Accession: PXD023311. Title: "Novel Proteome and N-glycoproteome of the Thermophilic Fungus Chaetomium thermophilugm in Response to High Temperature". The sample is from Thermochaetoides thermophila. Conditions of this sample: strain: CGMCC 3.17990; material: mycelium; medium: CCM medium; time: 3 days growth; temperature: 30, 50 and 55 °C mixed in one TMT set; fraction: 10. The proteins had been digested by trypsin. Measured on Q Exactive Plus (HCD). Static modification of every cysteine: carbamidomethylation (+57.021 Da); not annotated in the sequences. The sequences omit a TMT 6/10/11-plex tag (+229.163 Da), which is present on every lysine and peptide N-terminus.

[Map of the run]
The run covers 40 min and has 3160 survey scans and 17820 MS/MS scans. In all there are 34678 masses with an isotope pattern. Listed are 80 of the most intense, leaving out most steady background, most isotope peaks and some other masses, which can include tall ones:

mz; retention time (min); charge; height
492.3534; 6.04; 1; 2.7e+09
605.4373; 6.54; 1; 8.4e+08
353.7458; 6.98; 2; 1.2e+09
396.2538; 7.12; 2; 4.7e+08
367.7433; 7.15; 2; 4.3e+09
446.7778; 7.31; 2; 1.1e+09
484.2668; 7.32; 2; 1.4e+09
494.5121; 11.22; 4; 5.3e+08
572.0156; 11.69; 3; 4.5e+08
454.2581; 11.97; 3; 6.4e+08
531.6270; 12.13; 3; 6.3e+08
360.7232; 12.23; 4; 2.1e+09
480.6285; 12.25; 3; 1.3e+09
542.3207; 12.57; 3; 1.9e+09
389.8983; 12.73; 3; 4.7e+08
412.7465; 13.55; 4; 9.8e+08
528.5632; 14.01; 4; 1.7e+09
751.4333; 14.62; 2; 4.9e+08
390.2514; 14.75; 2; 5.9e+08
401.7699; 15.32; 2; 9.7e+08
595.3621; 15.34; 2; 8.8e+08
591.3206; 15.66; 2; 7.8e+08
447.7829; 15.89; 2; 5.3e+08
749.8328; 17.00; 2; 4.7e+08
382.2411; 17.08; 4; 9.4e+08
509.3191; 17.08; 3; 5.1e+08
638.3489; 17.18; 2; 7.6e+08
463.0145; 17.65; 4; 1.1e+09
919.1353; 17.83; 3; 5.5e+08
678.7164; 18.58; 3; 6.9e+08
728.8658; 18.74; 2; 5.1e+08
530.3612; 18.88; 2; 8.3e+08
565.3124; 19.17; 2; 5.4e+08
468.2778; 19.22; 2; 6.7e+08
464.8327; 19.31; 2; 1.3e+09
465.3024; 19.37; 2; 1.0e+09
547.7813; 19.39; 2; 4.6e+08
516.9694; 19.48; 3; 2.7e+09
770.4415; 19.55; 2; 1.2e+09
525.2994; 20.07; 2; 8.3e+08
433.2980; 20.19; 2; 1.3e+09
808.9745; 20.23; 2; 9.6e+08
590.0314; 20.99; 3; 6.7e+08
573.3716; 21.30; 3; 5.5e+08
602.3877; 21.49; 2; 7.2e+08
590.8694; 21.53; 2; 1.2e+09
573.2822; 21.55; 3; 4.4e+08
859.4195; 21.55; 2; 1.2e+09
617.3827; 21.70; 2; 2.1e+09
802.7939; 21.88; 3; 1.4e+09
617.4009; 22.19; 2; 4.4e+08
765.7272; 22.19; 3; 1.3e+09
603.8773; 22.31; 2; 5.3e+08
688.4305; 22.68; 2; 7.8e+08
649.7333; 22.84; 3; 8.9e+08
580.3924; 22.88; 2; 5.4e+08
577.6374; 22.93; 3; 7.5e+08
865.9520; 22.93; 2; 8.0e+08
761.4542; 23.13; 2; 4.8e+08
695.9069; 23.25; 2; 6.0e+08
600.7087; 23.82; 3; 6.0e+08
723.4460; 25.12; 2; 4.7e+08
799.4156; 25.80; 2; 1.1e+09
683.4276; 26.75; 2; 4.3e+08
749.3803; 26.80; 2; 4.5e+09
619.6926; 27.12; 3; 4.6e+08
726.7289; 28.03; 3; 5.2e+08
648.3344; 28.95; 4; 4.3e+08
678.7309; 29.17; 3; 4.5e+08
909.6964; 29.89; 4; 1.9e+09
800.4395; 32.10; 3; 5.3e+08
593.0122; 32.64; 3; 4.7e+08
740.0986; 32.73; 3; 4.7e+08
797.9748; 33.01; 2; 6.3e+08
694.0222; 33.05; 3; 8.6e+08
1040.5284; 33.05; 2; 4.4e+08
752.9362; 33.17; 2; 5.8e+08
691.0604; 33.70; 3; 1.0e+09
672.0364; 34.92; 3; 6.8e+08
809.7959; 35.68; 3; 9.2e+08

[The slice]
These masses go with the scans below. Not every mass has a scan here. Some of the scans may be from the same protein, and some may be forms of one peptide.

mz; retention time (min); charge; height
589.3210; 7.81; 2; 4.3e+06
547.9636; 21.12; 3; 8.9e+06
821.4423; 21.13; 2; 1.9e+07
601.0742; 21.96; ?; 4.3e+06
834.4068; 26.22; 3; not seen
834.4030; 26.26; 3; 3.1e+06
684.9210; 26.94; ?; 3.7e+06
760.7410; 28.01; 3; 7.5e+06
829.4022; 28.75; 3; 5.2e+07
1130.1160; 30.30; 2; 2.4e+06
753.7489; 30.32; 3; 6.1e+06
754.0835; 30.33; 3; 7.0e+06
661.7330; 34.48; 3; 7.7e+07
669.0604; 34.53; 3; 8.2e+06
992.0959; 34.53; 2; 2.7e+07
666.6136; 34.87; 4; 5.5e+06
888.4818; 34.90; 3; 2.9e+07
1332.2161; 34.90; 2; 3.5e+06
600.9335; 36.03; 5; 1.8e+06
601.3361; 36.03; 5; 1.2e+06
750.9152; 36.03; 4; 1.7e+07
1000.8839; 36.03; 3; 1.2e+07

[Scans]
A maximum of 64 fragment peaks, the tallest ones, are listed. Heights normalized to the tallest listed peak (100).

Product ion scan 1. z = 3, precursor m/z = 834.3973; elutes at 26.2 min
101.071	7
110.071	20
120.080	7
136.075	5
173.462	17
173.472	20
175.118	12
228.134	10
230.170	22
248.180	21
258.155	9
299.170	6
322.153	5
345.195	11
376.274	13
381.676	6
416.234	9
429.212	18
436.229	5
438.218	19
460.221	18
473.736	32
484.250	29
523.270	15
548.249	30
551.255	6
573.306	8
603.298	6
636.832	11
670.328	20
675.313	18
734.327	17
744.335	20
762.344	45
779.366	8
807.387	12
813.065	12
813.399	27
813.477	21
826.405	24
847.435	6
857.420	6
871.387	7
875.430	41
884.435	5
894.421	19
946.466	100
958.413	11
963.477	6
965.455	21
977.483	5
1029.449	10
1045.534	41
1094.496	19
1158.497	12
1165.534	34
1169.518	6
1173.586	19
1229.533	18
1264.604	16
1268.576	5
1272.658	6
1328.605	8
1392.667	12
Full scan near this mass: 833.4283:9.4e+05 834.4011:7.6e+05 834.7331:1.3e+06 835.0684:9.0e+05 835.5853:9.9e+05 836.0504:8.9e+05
What it could be:
1. ADGSDSLAVQVAEASHWPEM(ox)R, firm
Protein: Diphosphomevalonate decarboxylase (CTHT_0020910, G0S3G3, Chaetomium thermophilum)
Annotation: 175.12 (y1 +R) | 322.15 (y2 +M(ox)) | 548.25 (y4 +PE) | 734.33 (y5 +W) | 871.39 (y6 +H) | 958.41 (y7 +S) | 1029.45 (y8 +A) | 1158.50 (y9 +E) | 1229.53 (y10 +A) | 1328.61 (y11 +V) | 416.23 (b2 +AD) | 675.31 (b5 +GSD) | 762.34 (b6 +S) | 875.43 (b7 +L) | 946.47 (b8 +A) | 1045.53 (b9 +V) | 1173.59 (b10 +Q) | 1272.66 (b11 +V) | 884.44 (b16^2+) | 977.48 (b17^2+ +W) | 258.16 (y2-CH4SO) | 484.25 (y4-CH4SO) | 670.33 (y5-CH4SO) | 807.39 (y6-CH4SO) | 894.42 (y7-CH4SO) | 965.46 (y8-CH4SO) | 1094.50 (y9-CH4SO) | 1165.53 (y10-CH4SO) | 1264.60 (y11-CH4SO) | 1392.67 (y12-CH4SO) | 744.34 (b6-H2O) | 857.42 (b7-H2O) | 847.44 (a7) | 813.07 (parent-CH4SO^3+) | 228.13 (int. VQ) | 299.17 (int. AVQ) | 101.07 (immonium Q) | 110.07 (immonium H) | 230.17 (tag ion) | 813.40 (parent-CH4SO^3+ iso1)

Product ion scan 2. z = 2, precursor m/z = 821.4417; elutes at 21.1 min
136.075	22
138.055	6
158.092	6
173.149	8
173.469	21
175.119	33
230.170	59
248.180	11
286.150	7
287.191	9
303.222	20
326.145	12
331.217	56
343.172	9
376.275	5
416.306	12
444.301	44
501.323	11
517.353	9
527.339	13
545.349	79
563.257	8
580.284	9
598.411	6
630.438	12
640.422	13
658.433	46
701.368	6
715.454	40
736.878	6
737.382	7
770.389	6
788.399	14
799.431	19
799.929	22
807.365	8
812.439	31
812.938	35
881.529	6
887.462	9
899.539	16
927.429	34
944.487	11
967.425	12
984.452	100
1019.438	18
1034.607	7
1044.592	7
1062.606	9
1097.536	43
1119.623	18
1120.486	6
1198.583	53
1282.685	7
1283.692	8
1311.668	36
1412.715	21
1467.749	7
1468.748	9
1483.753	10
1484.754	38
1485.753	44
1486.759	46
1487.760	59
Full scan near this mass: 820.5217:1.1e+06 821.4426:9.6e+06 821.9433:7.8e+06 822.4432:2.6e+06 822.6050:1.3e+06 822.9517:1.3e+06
What it could be:
1. TLTIGPSYGYGQR, firm
Protein: peptidylprolyl isomerase (CTHT_0048110, G0SAX2, Chaetomium thermophilum)
Annotation: 175.12 (y1 +R) | 580.28 (y5) | 927.43 (y8 +PSY) | 984.45 (y9 +G) | 1097.54 (y10 +I) | 1198.58 (y11 +T) | 1311.67 (y12 +L) | 331.22 (b1 +T) | 444.30 (b2 +L) | 545.35 (b3 +T) | 658.43 (b4 +I) | 715.45 (b5 +G) | 899.54 (b7 +PS) | 1062.61 (b8 +Y) | 1119.62 (b9 +G) | 1282.69 (b10 +Y) | 158.09 (y1-NH3) | 286.15 (y2-NH3) | 343.17 (y3-NH3) | 563.26 (y5-NH3) | 967.43 (y9-NH3) | 527.34 (b3-H2O) | 640.42 (b4-H2O) | 881.53 (b7-H2O) | 1044.59 (b8-H2O) | 303.22 (a1) | 416.31 (a2) | 517.35 (a3) | 630.44 (a4) | 1034.61 (a8) | 812.44 (parent-H2O^2+) | 136.08 (immonium Y) | 230.17 (tag ion) | 812.94 (parent-H2O^2+ iso1) | 1283.69 (b10 iso1)

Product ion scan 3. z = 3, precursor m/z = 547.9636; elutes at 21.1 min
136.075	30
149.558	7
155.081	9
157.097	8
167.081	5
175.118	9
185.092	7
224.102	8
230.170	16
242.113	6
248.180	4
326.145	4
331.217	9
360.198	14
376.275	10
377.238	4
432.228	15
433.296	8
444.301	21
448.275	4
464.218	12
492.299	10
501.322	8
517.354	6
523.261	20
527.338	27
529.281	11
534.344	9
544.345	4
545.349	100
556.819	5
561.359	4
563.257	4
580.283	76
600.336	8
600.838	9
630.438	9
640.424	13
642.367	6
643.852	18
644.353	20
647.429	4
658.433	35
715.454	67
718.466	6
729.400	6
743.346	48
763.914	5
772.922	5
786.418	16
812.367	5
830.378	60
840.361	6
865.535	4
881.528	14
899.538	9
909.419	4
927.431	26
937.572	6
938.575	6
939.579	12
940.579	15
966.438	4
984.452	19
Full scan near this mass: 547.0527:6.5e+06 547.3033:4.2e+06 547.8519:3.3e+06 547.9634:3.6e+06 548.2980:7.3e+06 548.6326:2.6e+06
Same neutral mass as scan 2, at another charge and at about the same time. Recurring here: scan 2's b3, b4, b5, b7, y1, y5, y8 and y9.
What it could be:
1. TLTIGPSYGYGQR, firm
Protein: peptidylprolyl isomerase (CTHT_0048110, G0SAX2, Chaetomium thermophilum)
Annotation: 175.12 (y1 +R) | 360.20 (y3 +GQ) | 523.26 (y4 +Y) | 580.28 (y5 +G) | 743.35 (y6 +Y) | 830.38 (y7 +S) | 927.43 (y8 +P) | 464.22 (y8^2+) | 984.45 (y9 +G) | 331.22 (b1 +T) | 444.30 (b2 +L) | 545.35 (b3 +T) | 658.43 (b4 +I) | 715.45 (b5 +G) | 899.54 (b7 +PS) | 563.26 (y5-NH3) | 812.37 (y7-H2O) | 909.42 (y8-H2O) | 966.44 (y9-H2O) | 527.34 (b3-H2O) | 640.42 (b4-H2O) | 881.53 (b7-H2O) | 517.35 (a3) | 630.44 (a4) | 155.08 (int. GP) | 157.10 (int. PS-CO) | 167.08 (int. PS-H2O) | 185.09 (int. PS) | 224.10 (int. GPS-H2O) | 242.11 (int. GPS) | 136.08 (immonium Y) | 230.17 (tag ion)

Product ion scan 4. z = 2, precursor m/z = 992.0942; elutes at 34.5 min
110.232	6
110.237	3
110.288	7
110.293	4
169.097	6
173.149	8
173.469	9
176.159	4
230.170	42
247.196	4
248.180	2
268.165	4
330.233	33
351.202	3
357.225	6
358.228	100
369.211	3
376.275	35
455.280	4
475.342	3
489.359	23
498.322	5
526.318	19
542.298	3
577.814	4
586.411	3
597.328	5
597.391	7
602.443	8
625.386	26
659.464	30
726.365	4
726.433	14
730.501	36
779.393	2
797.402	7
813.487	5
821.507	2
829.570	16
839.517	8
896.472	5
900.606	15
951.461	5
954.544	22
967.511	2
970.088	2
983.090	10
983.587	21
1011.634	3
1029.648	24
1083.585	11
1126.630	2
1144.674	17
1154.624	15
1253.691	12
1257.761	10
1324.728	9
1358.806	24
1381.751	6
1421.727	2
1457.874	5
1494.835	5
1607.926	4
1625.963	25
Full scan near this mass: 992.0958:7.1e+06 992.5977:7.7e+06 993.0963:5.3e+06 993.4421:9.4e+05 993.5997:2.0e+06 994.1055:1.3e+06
What it could be:
1. QPAVTLDEAVAGLLK, firm
Protein: Diphosphomevalonate decarboxylase (CTHT_0020910, G0S3G3, Chaetomium thermophilum)
Annotation: 376.28 (y1 +K) | 489.36 (y2 +L) | 602.44 (y3 +L) | 659.46 (y4 +G) | 730.50 (y5 +A) | 829.57 (y6 +V) | 900.61 (y7 +A) | 1029.65 (y8 +E) | 1144.67 (y9 +D) | 1257.76 (y10 +L) | 1358.81 (y11 +T) | 1457.87 (y12 +V) | 1625.96 (y14 +PA) | 813.49 (y14^2+) | 358.23 (b1 +Q) | 455.28 (b2 +P) | 526.32 (b3 +A) | 625.39 (b4 +V) | 726.43 (b5 +T) | 839.52 (b6 +L) | 954.54 (b7 +D) | 1083.59 (b8 +E) | 1154.62 (b9 +A) | 1253.69 (b10 +V) | 1324.73 (b11 +A) | 1381.75 (b12 +G) | 1494.84 (b13 +L) | 1607.93 (b14 +L) | 1011.63 (y8-H2O) | 821.51 (b6-H2O) | 330.23 (a1) | 498.32 (a3) | 597.39 (a4) | 1126.63 (a9) | 983.09 (parent-H2O^2+) | 983.59 (parent-NH3^2+) | 169.10 (int. PA) | 268.17 (int. PAV) | 369.21 (int. PAVT) | 230.17 (tag ion)

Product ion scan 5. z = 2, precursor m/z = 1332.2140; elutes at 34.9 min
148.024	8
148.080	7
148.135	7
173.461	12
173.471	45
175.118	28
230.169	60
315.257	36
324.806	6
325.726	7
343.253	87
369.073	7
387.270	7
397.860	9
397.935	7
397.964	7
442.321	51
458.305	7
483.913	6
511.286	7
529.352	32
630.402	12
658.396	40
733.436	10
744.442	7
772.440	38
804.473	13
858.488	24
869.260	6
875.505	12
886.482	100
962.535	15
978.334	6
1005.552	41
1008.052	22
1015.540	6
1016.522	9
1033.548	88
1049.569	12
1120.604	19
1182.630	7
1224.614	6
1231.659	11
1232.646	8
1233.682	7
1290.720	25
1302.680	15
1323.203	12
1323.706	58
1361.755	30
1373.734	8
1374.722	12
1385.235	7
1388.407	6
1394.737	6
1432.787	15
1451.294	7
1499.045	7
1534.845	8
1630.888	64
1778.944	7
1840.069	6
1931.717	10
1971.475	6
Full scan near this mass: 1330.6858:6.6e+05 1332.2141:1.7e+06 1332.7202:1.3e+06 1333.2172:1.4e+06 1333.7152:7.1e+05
What it could be:
1. IVSENNFPTAAGLASSAAGFAALVR, firm
Protein: Diphosphomevalonate decarboxylase (CTHT_0020910, G0S3G3, Chaetomium thermophilum)
Annotation: 175.12 (y1 +R) | 387.27 (y3 +LV) | 458.31 (y4 +A) | 733.44 (y7 +GFA) | 804.47 (y8 +A) | 875.51 (y9 +A) | 962.54 (y10 +S) | 1049.57 (y11 +S) | 1120.60 (y12 +A) | 1233.68 (y13 +L) | 1290.72 (y14 +G) | 1361.76 (y15 +A) | 1432.79 (y16 +A) | 1630.89 (y18 +PT) | 343.25 (b1 +I) | 442.32 (b2 +V) | 529.35 (b3 +S) | 658.40 (b4 +E) | 772.44 (b5 +N) | 886.48 (b6 +N) | 1033.55 (b7 +F) | 1231.66 (b9 +PT) | 1302.68 (b10 +A) | 1373.73 (b11 +A) | 858.49 (y9-NH3) | 1015.54 (b7-H2O) | 1016.52 (b7-NH3) | 315.26 (a1) | 630.40 (a4) | 744.44 (a5) | 1005.55 (a7) | 1323.20 (parent-H2O^2+) | 1323.71 (parent-NH3^2+) | 511.29 (int. PTAAGL) | 230.17 (tag ion)

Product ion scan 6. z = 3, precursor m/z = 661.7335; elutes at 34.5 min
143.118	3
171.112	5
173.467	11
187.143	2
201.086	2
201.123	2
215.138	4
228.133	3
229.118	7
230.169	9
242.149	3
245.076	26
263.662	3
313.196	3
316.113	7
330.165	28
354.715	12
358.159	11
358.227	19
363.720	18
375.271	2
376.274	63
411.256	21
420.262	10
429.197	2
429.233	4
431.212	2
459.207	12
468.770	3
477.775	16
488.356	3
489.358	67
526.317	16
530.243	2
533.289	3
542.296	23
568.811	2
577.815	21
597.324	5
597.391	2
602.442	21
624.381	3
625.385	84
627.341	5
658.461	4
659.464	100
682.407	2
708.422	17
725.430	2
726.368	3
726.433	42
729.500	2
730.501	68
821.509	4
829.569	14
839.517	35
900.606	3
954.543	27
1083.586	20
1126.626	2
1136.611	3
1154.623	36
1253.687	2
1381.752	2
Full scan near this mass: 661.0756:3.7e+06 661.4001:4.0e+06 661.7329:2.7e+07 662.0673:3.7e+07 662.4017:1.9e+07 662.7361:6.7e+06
The same neutral mass as scan 4, at another charge and at about the same time. Recurring here: that scan's b12, y1, y2, y3, y4, y5, y6 and y7.
What it could be:
1. QPAVTLDEAVAGLLK, firm
Protein: Diphosphomevalonate decarboxylase (CTHT_0020910, G0S3G3, Chaetomium thermophilum)
Annotation: 376.27 (y1 +K) | 489.36 (y2 +L) | 602.44 (y3 +L) | 659.46 (y4 +G) | 730.50 (y5 +A) | 829.57 (y6 +V) | 900.61 (y7 +A) | 358.23 (b1 +Q) | 526.32 (b3 +PA) | 625.39 (b4 +V) | 726.43 (b5 +T) | 839.52 (b6 +L) | 954.54 (b7 +D) | 1083.59 (b8 +E) | 1154.62 (b9 +A) | 1253.69 (b10 +V) | 1381.75 (b12 +AG) | 708.42 (b5-H2O) | 821.51 (b6-H2O) | 1136.61 (b9-H2O) | 597.39 (a4) | 1126.63 (a9) | 143.12 (int. AV-CO) | 171.11 (int. AV) | 187.14 (int. TL-CO) | 201.09 (int. EA) | 201.12 (int. VT) | 215.14 (int. TL) | 228.13 (int. VAG) | 229.12 (int. LD) | 242.15 (int. AVA) | 245.08 (int. DE) | 316.11 (int. DEA) | 330.17 (int. TLD) | 358.16 (int. LDE) | 429.20 (int. LDEA) | 429.23 (int. VTLD) | 459.21 (int. TLDE) | 597.32 (int. PAVTLD) | 230.17 (tag ion)

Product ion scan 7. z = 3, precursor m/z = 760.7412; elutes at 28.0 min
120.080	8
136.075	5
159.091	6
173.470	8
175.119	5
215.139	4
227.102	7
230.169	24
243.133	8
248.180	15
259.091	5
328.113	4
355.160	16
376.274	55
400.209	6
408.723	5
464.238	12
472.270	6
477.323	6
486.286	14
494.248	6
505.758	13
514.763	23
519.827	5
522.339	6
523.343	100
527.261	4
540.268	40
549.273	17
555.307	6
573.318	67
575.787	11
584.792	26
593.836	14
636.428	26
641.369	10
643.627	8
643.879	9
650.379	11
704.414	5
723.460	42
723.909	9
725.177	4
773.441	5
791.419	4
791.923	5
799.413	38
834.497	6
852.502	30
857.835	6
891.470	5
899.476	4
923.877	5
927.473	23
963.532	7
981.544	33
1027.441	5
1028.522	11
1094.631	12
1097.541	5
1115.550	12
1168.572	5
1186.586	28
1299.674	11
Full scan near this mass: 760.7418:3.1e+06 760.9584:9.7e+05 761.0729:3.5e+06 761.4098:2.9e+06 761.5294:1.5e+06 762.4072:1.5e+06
What it could be:
1. QGASPEQTSALEESLFK, firm
Protein: GOLD domain-containing protein (CTHT_0061170, G0SF86, Chaetomium thermophilum)
Annotation: 376.27 (y1 +K) | 523.34 (y2 +F) | 636.43 (y3 +L) | 723.46 (y4 +S) | 852.50 (y5 +E) | 981.54 (y6 +E) | 1094.63 (y7 +L) | 486.29 (b3 +QGA) | 573.32 (b4 +S) | 799.41 (b6 +PE) | 927.47 (b7 +Q) | 1028.52 (b8 +T) | 1115.55 (b9 +S) | 1186.59 (b10 +A) | 1299.67 (b11 +L) | 834.50 (y5-H2O) | 963.53 (y6-H2O) | 555.31 (b4-H2O) | 1097.54 (b9-H2O) | 1168.57 (b10-H2O) | 899.48 (a7) | 215.14 (int. LE-CO) | 227.10 (int. PE) | 243.13 (int. LE) | 259.09 (int. EE) | 355.16 (int. PEQ) | 120.08 (immonium F) | 230.17 (tag ion)

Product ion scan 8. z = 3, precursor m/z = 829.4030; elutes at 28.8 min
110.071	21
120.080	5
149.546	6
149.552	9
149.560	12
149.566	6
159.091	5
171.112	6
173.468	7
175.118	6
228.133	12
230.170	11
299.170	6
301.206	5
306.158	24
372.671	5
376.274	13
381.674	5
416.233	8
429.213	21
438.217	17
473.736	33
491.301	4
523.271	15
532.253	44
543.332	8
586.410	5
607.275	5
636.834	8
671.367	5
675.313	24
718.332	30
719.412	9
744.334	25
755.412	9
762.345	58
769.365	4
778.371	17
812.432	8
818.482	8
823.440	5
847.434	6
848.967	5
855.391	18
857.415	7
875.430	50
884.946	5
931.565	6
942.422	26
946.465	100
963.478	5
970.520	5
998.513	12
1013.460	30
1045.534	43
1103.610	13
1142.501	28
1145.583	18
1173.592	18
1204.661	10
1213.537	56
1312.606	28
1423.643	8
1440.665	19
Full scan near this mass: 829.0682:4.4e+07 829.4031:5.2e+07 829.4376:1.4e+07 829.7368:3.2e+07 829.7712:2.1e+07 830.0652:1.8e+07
What it could be:
1. ADGSDSLAVQVAEASHWPEMR isolated at M+1, firm
Protein: Diphosphomevalonate decarboxylase (CTHT_0020910, G0S3G3, Chaetomium thermophilum)
Annotation: 175.12 (y1 +R) | 306.16 (y2 +M) | 532.25 (y4 +PE) | 718.33 (y5 +W) | 855.39 (y6 +H) | 942.42 (y7 +S) | 1013.46 (y8 +A) | 1142.50 (y9 +E) | 1213.54 (y10 +A) | 607.28 (y10^2+) | 1312.61 (y11 +V) | 1440.67 (y12 +Q) | 301.21 (b1 +A) | 416.23 (b2 +D) | 675.31 (b5 +GSD) | 762.35 (b6 +S) | 875.43 (b7 +L) | 946.47 (b8 +A) | 1045.53 (b9 +V) | 1173.59 (b10 +Q) | 1423.64 (y12-NH3) | 744.33 (b6-H2O) | 857.42 (b7-H2O) | 847.43 (a7) | 171.11 (int. AV) | 228.13 (int. VQ) | 299.17 (int. AVQ) | 110.07 (immonium H) | 159.09 (immonium W) | 230.17 (tag ion)

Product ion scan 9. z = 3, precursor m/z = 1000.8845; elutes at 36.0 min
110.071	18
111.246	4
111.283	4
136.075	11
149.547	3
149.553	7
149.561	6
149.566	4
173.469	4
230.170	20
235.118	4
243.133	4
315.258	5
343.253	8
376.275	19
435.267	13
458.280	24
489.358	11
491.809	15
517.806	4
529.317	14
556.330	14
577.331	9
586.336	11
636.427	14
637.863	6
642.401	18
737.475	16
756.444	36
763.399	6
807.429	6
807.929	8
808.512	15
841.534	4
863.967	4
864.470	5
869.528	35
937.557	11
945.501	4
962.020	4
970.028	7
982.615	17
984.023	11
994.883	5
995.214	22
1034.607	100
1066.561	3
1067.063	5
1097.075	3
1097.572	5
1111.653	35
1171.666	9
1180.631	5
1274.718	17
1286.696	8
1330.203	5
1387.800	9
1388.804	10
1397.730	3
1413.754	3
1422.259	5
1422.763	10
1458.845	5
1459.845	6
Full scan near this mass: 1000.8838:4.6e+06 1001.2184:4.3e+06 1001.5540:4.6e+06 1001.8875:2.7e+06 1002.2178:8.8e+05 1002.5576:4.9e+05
What it could be:
1. IDAINILEYLAQQDHPEATFLK, firm
Protein: Chitin synthase-like protein (CTHT_0049020, G0SB61, Chaetomium thermophilum)
Annotation: 376.28 (y1 +K) | 489.36 (y2 +L) | 636.43 (y3 +F) | 737.48 (y4 +T) | 808.51 (y5 +A) | 937.56 (y6 +E) | 1034.61 (y7 +P) | 517.81 (y7^2+) | 1171.67 (y8 +H) | 586.34 (y8^2+) | 1286.70 (y9 +D) | 807.43 (y12^2+ +AQQ) | 863.97 (y13^2+ +L) | 945.50 (y14^2+ +Y) | 1066.56 (y16^2+ +LE) | 343.25 (b1 +I) | 458.28 (b2 +D) | 529.32 (b3 +A) | 642.40 (b4 +I) | 756.44 (b5 +N) | 869.53 (b6 +I) | 982.62 (b7 +L) | 1111.65 (b8 +E) | 1274.72 (b9 +Y) | 1387.80 (b10 +L) | 1458.85 (b11 +A) | 984.02 (b15^2+) | 1097.08 (b17^2+ +PE) | 577.33 (y8-H2O^2+) | 1397.73 (y10-NH3) | 763.40 (y11-NH3^2+) | 315.26 (a1) | 841.53 (a6) | 994.88 (parent-H2O^3+) | 995.21 (parent-NH3^3+) | 235.12 (int. HP) | 243.13 (int. LE) | 110.07 (immonium H) | 136.08 (immonium Y) | 230.17 (tag ion) | 807.93 (y12^2+ iso1) | 864.47 (y13^2+ iso1) | 1067.06 (y16^2+ iso1) | 1097.57 (b17^2+ iso1) | 1388.80 (b10 iso1) | 1459.85 (b11 iso1)

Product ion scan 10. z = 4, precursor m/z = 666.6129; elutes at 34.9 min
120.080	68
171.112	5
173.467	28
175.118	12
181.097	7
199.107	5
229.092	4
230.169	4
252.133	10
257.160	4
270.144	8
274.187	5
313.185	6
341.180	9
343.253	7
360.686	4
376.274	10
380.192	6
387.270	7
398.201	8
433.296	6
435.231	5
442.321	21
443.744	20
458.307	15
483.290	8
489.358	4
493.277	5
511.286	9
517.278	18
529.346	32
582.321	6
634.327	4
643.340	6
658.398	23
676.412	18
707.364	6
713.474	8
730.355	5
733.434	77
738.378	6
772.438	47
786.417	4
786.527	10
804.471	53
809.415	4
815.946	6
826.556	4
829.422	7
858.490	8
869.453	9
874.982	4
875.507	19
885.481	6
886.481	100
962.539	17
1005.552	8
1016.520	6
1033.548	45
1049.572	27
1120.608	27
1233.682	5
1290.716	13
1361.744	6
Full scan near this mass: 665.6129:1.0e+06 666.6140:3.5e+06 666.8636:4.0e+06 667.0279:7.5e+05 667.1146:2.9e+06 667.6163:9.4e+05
The same neutral mass as scan 5, in a different charge state and at about the same time. Shared peaks include that scan's y8, y9, y10, y11, y12, y13, y14 and y15.
What it could be:
1. IVSENNFPTAAGLASSAAGFAALVR, firm
Protein: Diphosphomevalonate decarboxylase (CTHT_0020910, G0S3G3, Chaetomium thermophilum)
Annotation: 175.12 (y1 +R) | 274.19 (y2 +V) | 387.27 (y3 +L) | 458.31 (y4 +A) | 676.41 (y6 +FA) | 733.43 (y7 +G) | 804.47 (y8 +A) | 875.51 (y9 +A) | 962.54 (y10 +S) | 1049.57 (y11 +S) | 1120.61 (y12 +A) | 1233.68 (y13 +L) | 1290.72 (y14 +G) | 1361.74 (y15 +A) | 815.95 (y18^2+ +PTA) | 343.25 (b1 +I) | 442.32 (b2 +V) | 658.40 (b4 +SE) | 772.44 (b5 +N) | 886.48 (b6 +N) | 1033.55 (b7 +F) | 257.16 (y2-NH3) | 869.45 (b6-NH3) | 1016.52 (b7-NH3) | 858.49 (a6) | 1005.55 (a7) | 171.11 (int. GL) | 181.10 (int. PT-H2O) | 199.11 (int. PT) | 229.09 (int. NN) | 252.13 (int. PTA-H2O) | 270.14 (int. PTA) | 313.19 (int. AAGL) | 341.18 (int. PTAA) | 398.20 (int. PTAAG) | 511.29 (int. PTAAGL) | 120.08 (immonium F) | 230.17 (tag ion)

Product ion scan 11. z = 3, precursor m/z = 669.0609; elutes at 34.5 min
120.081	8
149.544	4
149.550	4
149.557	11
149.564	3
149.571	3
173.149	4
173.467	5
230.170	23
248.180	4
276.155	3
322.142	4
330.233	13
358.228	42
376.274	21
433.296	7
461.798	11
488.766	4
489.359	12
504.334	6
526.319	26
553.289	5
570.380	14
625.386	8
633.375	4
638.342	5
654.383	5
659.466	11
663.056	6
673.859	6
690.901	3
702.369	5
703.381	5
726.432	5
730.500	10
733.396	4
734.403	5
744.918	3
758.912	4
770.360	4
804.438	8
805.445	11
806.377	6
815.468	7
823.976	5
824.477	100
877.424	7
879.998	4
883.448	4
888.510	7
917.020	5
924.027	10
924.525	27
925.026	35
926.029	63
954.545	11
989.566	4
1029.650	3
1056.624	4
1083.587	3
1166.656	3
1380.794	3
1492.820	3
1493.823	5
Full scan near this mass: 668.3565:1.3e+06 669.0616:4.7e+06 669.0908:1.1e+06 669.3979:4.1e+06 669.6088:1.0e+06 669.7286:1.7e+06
What it could be: unidentified

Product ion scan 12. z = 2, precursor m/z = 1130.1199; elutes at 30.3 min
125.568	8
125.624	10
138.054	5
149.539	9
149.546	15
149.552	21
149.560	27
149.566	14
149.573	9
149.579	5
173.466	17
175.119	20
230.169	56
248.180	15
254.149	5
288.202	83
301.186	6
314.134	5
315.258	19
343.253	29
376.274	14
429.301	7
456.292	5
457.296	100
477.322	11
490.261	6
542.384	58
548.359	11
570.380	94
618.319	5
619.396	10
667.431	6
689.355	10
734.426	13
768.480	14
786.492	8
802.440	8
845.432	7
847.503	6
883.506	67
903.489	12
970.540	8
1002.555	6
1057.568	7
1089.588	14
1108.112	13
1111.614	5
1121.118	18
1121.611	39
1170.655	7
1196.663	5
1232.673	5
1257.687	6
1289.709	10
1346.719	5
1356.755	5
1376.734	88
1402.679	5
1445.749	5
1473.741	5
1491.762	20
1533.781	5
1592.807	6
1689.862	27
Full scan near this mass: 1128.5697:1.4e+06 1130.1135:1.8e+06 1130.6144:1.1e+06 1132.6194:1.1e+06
What it could be:
1. LNLPTN(deam)SSLSVTLAQSDLR, firm
Protein: Diphosphomevalonate decarboxylase (CTHT_0020910, G0S3G3, Chaetomium thermophilum)
Annotation: 175.12 (y1 +R) | 288.20 (y2 +L) | 490.26 (y4 +SD) | 618.32 (y5 +Q) | 689.36 (y6 +A) | 802.44 (y7 +L) | 903.49 (y8 +T) | 1002.56 (y9 +V) | 1089.59 (y10 +S) | 1289.71 (y12 +SL) | 1376.73 (y13 +S) | 1491.76 (y14 +N(deam)) | 1592.81 (y15 +T) | 1689.86 (y16 +P) | 845.43 (y16^2+) | 343.25 (b1 +L) | 457.30 (b2 +N) | 570.38 (b3 +L) | 667.43 (b4 +P) | 768.48 (b5 +T) | 883.51 (b6 +N(deam)) | 970.54 (b7 +S) | 1057.57 (b8 +S) | 1170.66 (b9 +L) | 1257.69 (b10 +S) | 1356.76 (b11 +V) | 1473.74 (y14-H2O) | 315.26 (a1) | 429.30 (a2) | 542.38 (a3) | 1121.12 (parent-H2O^2+) | 1121.61 (parent-NH3^2+) | 314.13 (int. PTN(deam)) | 230.17 (tag ion)

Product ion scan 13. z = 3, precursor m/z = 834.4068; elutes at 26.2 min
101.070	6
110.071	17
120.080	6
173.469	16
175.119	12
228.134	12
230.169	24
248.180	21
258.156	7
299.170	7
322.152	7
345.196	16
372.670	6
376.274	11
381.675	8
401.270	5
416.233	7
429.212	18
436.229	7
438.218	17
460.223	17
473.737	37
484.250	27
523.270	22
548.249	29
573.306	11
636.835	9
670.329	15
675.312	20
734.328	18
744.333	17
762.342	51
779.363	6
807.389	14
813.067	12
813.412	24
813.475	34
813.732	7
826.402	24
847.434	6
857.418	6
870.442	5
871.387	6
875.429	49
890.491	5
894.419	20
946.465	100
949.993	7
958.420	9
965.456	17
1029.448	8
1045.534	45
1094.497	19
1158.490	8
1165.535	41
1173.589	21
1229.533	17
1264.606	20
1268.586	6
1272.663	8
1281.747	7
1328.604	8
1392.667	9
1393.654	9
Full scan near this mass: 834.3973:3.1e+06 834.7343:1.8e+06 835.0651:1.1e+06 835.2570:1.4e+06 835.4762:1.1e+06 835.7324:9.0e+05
Same precursor as scan 1 and at about the same time. Recurring here: that scan's y4, y5, y6, y7, y8, y9, y10 and y11.
What it could be:
1. ADGSDSLAVQVAEASHWPEM(ox)R, good
Protein: Diphosphomevalonate decarboxylase (CTHT_0020910, G0S3G3, Chaetomium thermophilum)
Annotation: 175.12 (y1 +R) | 322.15 (y2 +M(ox)) | 548.25 (y4 +PE) | 734.33 (y5 +W) | 871.39 (y6 +H) | 958.42 (y7 +S) | 1029.45 (y8 +A) | 1158.49 (y9 +E) | 1229.53 (y10 +A) | 1328.60 (y11 +V) | 416.23 (b2 +AD) | 675.31 (b5 +GSD) | 762.34 (b6 +S) | 875.43 (b7 +L) | 946.47 (b8 +A) | 1045.53 (b9 +V) | 1173.59 (b10 +Q) | 1272.66 (b11 +V) | 258.16 (y2-CH4SO) | 484.25 (y4-CH4SO) | 670.33 (y5-CH4SO) | 807.39 (y6-CH4SO) | 894.42 (y7-CH4SO) | 965.46 (y8-CH4SO) | 1094.50 (y9-CH4SO) | 1165.54 (y10-CH4SO) | 1264.61 (y11-CH4SO) | 1392.67 (y12-CH4SO) | 744.33 (b6-H2O) | 857.42 (b7-H2O) | 847.43 (a7) | 813.07 (parent-CH4SO^3+) | 228.13 (int. VQ) | 299.17 (int. AVQ) | 101.07 (immonium Q) | 110.07 (immonium H) | 230.17 (tag ion)

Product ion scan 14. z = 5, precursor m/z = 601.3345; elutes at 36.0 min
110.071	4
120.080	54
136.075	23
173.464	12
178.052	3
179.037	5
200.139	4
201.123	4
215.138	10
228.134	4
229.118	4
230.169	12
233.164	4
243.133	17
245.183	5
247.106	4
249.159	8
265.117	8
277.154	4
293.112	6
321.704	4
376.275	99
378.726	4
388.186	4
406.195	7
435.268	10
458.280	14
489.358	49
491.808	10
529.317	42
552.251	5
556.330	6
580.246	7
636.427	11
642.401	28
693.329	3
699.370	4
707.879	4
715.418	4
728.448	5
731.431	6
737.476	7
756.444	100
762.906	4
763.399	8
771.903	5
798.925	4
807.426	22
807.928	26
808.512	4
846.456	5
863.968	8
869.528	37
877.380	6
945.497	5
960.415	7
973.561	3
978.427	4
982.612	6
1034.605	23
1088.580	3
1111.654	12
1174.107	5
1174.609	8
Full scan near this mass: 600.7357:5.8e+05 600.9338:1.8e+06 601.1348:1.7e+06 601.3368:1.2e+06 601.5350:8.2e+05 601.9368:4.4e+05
What it could be:
1. IDAINILEYLAQQDHPEATFLK isolated at M+2, firm
Protein: Chitin synthase-like protein (CTHT_0049020, G0SB61, Chaetomium thermophilum)
Annotation: 376.28 (y1 +K) | 489.36 (y2 +L) | 245.18 (y2^2+) | 636.43 (y3 +F) | 737.48 (y4 +T) | 808.51 (y5 +A) | 1034.61 (y7 +PE) | 707.88 (y10^2+ +QDH) | 771.90 (y11^2+ +Q) | 807.43 (y12^2+ +A) | 863.97 (y13^2+ +L) | 945.50 (y14^2+ +Y) | 458.28 (b2 +ID) | 529.32 (b3 +A) | 642.40 (b4 +I) | 756.44 (b5 +N) | 869.53 (b6 +I) | 982.61 (b7 +L) | 1111.65 (b8 +E) | 699.37 (y10-NH3^2+) | 762.91 (y11-H2O^2+) | 763.40 (y11-NH3^2+) | 1174.11 (b19-H2O^2+) | 1174.61 (b19-NH3^2+) | 728.45 (a5) | 200.14 (int. IN-CO) | 215.14 (int. LE-CO) | 228.13 (int. IN) | 243.13 (int. LE) | 249.16 (int. YL-CO) | 265.12 (int. EY-CO) | 277.15 (int. YL) | 293.11 (int. EY) | 388.19 (int. LEY-H2O) | 406.20 (int. LEY) | 110.07 (immonium H) | 120.08 (immonium F) | 136.08 (immonium Y) | 230.17 (tag ion) | 807.93 (y12^2+ iso1)

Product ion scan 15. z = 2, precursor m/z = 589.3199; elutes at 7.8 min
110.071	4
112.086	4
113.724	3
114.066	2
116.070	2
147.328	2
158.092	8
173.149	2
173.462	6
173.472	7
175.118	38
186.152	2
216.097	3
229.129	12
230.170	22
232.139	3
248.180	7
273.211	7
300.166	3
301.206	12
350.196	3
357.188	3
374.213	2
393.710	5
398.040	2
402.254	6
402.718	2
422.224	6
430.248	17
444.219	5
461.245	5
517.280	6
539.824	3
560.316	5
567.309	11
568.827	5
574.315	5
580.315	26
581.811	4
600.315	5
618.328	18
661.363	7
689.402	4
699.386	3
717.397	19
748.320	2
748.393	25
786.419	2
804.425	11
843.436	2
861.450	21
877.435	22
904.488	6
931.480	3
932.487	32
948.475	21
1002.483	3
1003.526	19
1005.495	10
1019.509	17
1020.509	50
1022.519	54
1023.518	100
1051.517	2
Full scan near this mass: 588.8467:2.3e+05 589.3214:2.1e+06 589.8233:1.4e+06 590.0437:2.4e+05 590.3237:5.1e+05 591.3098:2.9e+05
What it could be:
1. AESTVSGAAR, firm
Protein: Uncharacterized protein (CTHT_0057010, G0SCF3, Chaetomium thermophilum)
Annotation: 175.12 (y1 +R) | 374.21 (y4 +GAA) | 461.25 (y5 +S) | 560.32 (y6 +V) | 661.36 (y7 +T) | 748.39 (y8 +S) | 877.44 (y9 +E) | 301.21 (b1 +A) | 430.25 (b2 +E) | 517.28 (b3 +S) | 618.33 (b4 +T) | 717.40 (b5 +V) | 804.43 (b6 +S) | 861.45 (b7 +G) | 932.49 (b8 +A) | 1003.53 (b9 +A) | 158.09 (y1-NH3) | 229.13 (y2-NH3) | 300.17 (y3-NH3) | 357.19 (y4-NH3) | 444.22 (y5-NH3) | 600.32 (b4-H2O) | 699.39 (b5-H2O) | 786.42 (b6-H2O) | 843.44 (b7-H2O) | 273.21 (a1) | 402.25 (a2) | 689.40 (a5) | 904.49 (a8) | 580.32 (parent-H2O^2+) | 216.10 (int. SGA) | 112.09 (immonium R-NH3) | 230.17 (tag ion)

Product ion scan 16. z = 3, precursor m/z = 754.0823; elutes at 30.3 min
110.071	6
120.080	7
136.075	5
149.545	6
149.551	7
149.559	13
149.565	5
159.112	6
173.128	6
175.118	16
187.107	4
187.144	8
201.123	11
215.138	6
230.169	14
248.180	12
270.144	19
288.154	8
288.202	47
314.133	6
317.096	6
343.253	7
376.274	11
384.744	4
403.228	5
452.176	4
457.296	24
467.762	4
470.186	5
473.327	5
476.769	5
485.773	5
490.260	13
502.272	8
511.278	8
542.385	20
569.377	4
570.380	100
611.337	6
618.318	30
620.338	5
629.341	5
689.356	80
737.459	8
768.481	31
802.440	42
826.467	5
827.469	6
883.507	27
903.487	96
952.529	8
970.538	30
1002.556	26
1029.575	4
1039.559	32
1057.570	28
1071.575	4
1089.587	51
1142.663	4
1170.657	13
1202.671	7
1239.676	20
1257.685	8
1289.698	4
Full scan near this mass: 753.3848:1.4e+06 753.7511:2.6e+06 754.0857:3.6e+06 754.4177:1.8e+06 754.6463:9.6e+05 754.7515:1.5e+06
What it could be:
1. LNLPTN(deam)SSLSVTLAQSDLR isolated at M+1, good
Protein: Diphosphomevalonate decarboxylase (CTHT_0020910, G0S3G3, Chaetomium thermophilum)
Annotation: 175.12 (y1 +R) | 288.20 (y2 +L) | 403.23 (y3 +D) | 490.26 (y4 +S) | 618.32 (y5 +Q) | 689.36 (y6 +A) | 802.44 (y7 +L) | 903.49 (y8 +T) | 1002.56 (y9 +V) | 1089.59 (y10 +S) | 1202.67 (y11 +L) | 1289.70 (y12 +S) | 343.25 (b1 +L) | 457.30 (b2 +N) | 570.38 (b3 +L) | 768.48 (b5 +PT) | 883.51 (b6 +N(deam)) | 970.54 (b7 +S) | 1057.57 (b8 +S) | 1170.66 (b9 +L) | 1257.69 (b10 +S) | 1071.58 (y10-H2O) | 952.53 (b7-H2O) | 1039.56 (b8-H2O) | 1239.68 (b10-H2O) | 542.39 (a3) | 1029.58 (a8) | 1142.66 (a9) | 159.11 (int. SV-CO) | 173.13 (int. SL-CO) | 187.11 (int. SV) | 187.14 (int. TL-CO) | 201.12 (int. SL) | 215.14 (int. TL) | 270.14 (int. SSL-H2O) | 288.15 (int. SSL) | 314.13 (int. PTN(deam)) | 230.17 (tag ion)

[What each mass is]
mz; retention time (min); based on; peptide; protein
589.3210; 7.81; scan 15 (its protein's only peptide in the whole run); AESTVSGAAR; Uncharacterized protein (G0SCF3) (rests on one peptide)
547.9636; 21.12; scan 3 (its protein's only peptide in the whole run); TLTIGPSYGYGQR; peptidylprolyl isomerase (G0SAX2) (rests on one peptide)
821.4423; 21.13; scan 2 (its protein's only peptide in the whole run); TLTIGPSYGYGQR; peptidylprolyl isomerase (G0SAX2) (rests on one peptide)
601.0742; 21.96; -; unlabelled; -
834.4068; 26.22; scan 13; ADGSDSLAVQVAEASHWPEM(ox)R; Diphosphomevalonate decarboxylase (G0S3G3)
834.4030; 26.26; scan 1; ADGSDSLAVQVAEASHWPEM(ox)R; Diphosphomevalonate decarboxylase (G0S3G3)
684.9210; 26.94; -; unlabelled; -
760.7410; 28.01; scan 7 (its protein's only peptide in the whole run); QGASPEQTSALEESLFK; GOLD domain-containing protein (G0SF86) (rests on one peptide)
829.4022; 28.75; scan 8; ADGSDSLAVQVAEASHWPEMR isolated at M+1; Diphosphomevalonate decarboxylase (G0S3G3)
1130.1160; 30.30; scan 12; LNLPTN(deam)SSLSVTLAQSDLR; Diphosphomevalonate decarboxylase (G0S3G3)
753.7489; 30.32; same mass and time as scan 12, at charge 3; LNLPTN(deam)SSLSVTLAQSDLR; Diphosphomevalonate decarboxylase (G0S3G3)
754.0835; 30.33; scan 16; LNLPTN(deam)SSLSVTLAQSDLR isolated at M+1; Diphosphomevalonate decarboxylase (G0S3G3)
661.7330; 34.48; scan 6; QPAVTLDEAVAGLLK; Diphosphomevalonate decarboxylase (G0S3G3)
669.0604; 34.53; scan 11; unlabelled; -
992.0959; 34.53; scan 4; QPAVTLDEAVAGLLK; Diphosphomevalonate decarboxylase (G0S3G3)
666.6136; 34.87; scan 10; IVSENNFPTAAGLASSAAGFAALVR; Diphosphomevalonate decarboxylase (G0S3G3)
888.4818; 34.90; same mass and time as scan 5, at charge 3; IVSENNFPTAAGLASSAAGFAALVR; Diphosphomevalonate decarboxylase (G0S3G3)
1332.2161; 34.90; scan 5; IVSENNFPTAAGLASSAAGFAALVR; Diphosphomevalonate decarboxylase (G0S3G3)
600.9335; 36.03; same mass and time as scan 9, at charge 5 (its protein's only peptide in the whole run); IDAINILEYLAQQDHPEATFLK; Chitin synthase-like protein (G0SB61) (rests on one peptide)
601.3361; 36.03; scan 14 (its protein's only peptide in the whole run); IDAINILEYLAQQDHPEATFLK isolated at M+2; Chitin synthase-like protein (G0SB61) (rests on one peptide)
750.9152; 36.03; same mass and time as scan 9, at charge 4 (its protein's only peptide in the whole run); IDAINILEYLAQQDHPEATFLK; Chitin synthase-like protein (G0SB61) (rests on one peptide)
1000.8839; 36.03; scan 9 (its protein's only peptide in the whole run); IDAINILEYLAQQDHPEATFLK; Chitin synthase-like protein (G0SB61) (rests on one peptide)

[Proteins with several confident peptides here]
- Scans 1, 4, 5, 6, 8, 10, 12, 13 and 16: 4 peptides of Diphosphomevalonate decarboxylase (CTHT_0020910, G0S3G3, Chaetomium thermophilum). These scans cover residues 30-48, 110-134, 177-197 and 348-362 of its 394 residues.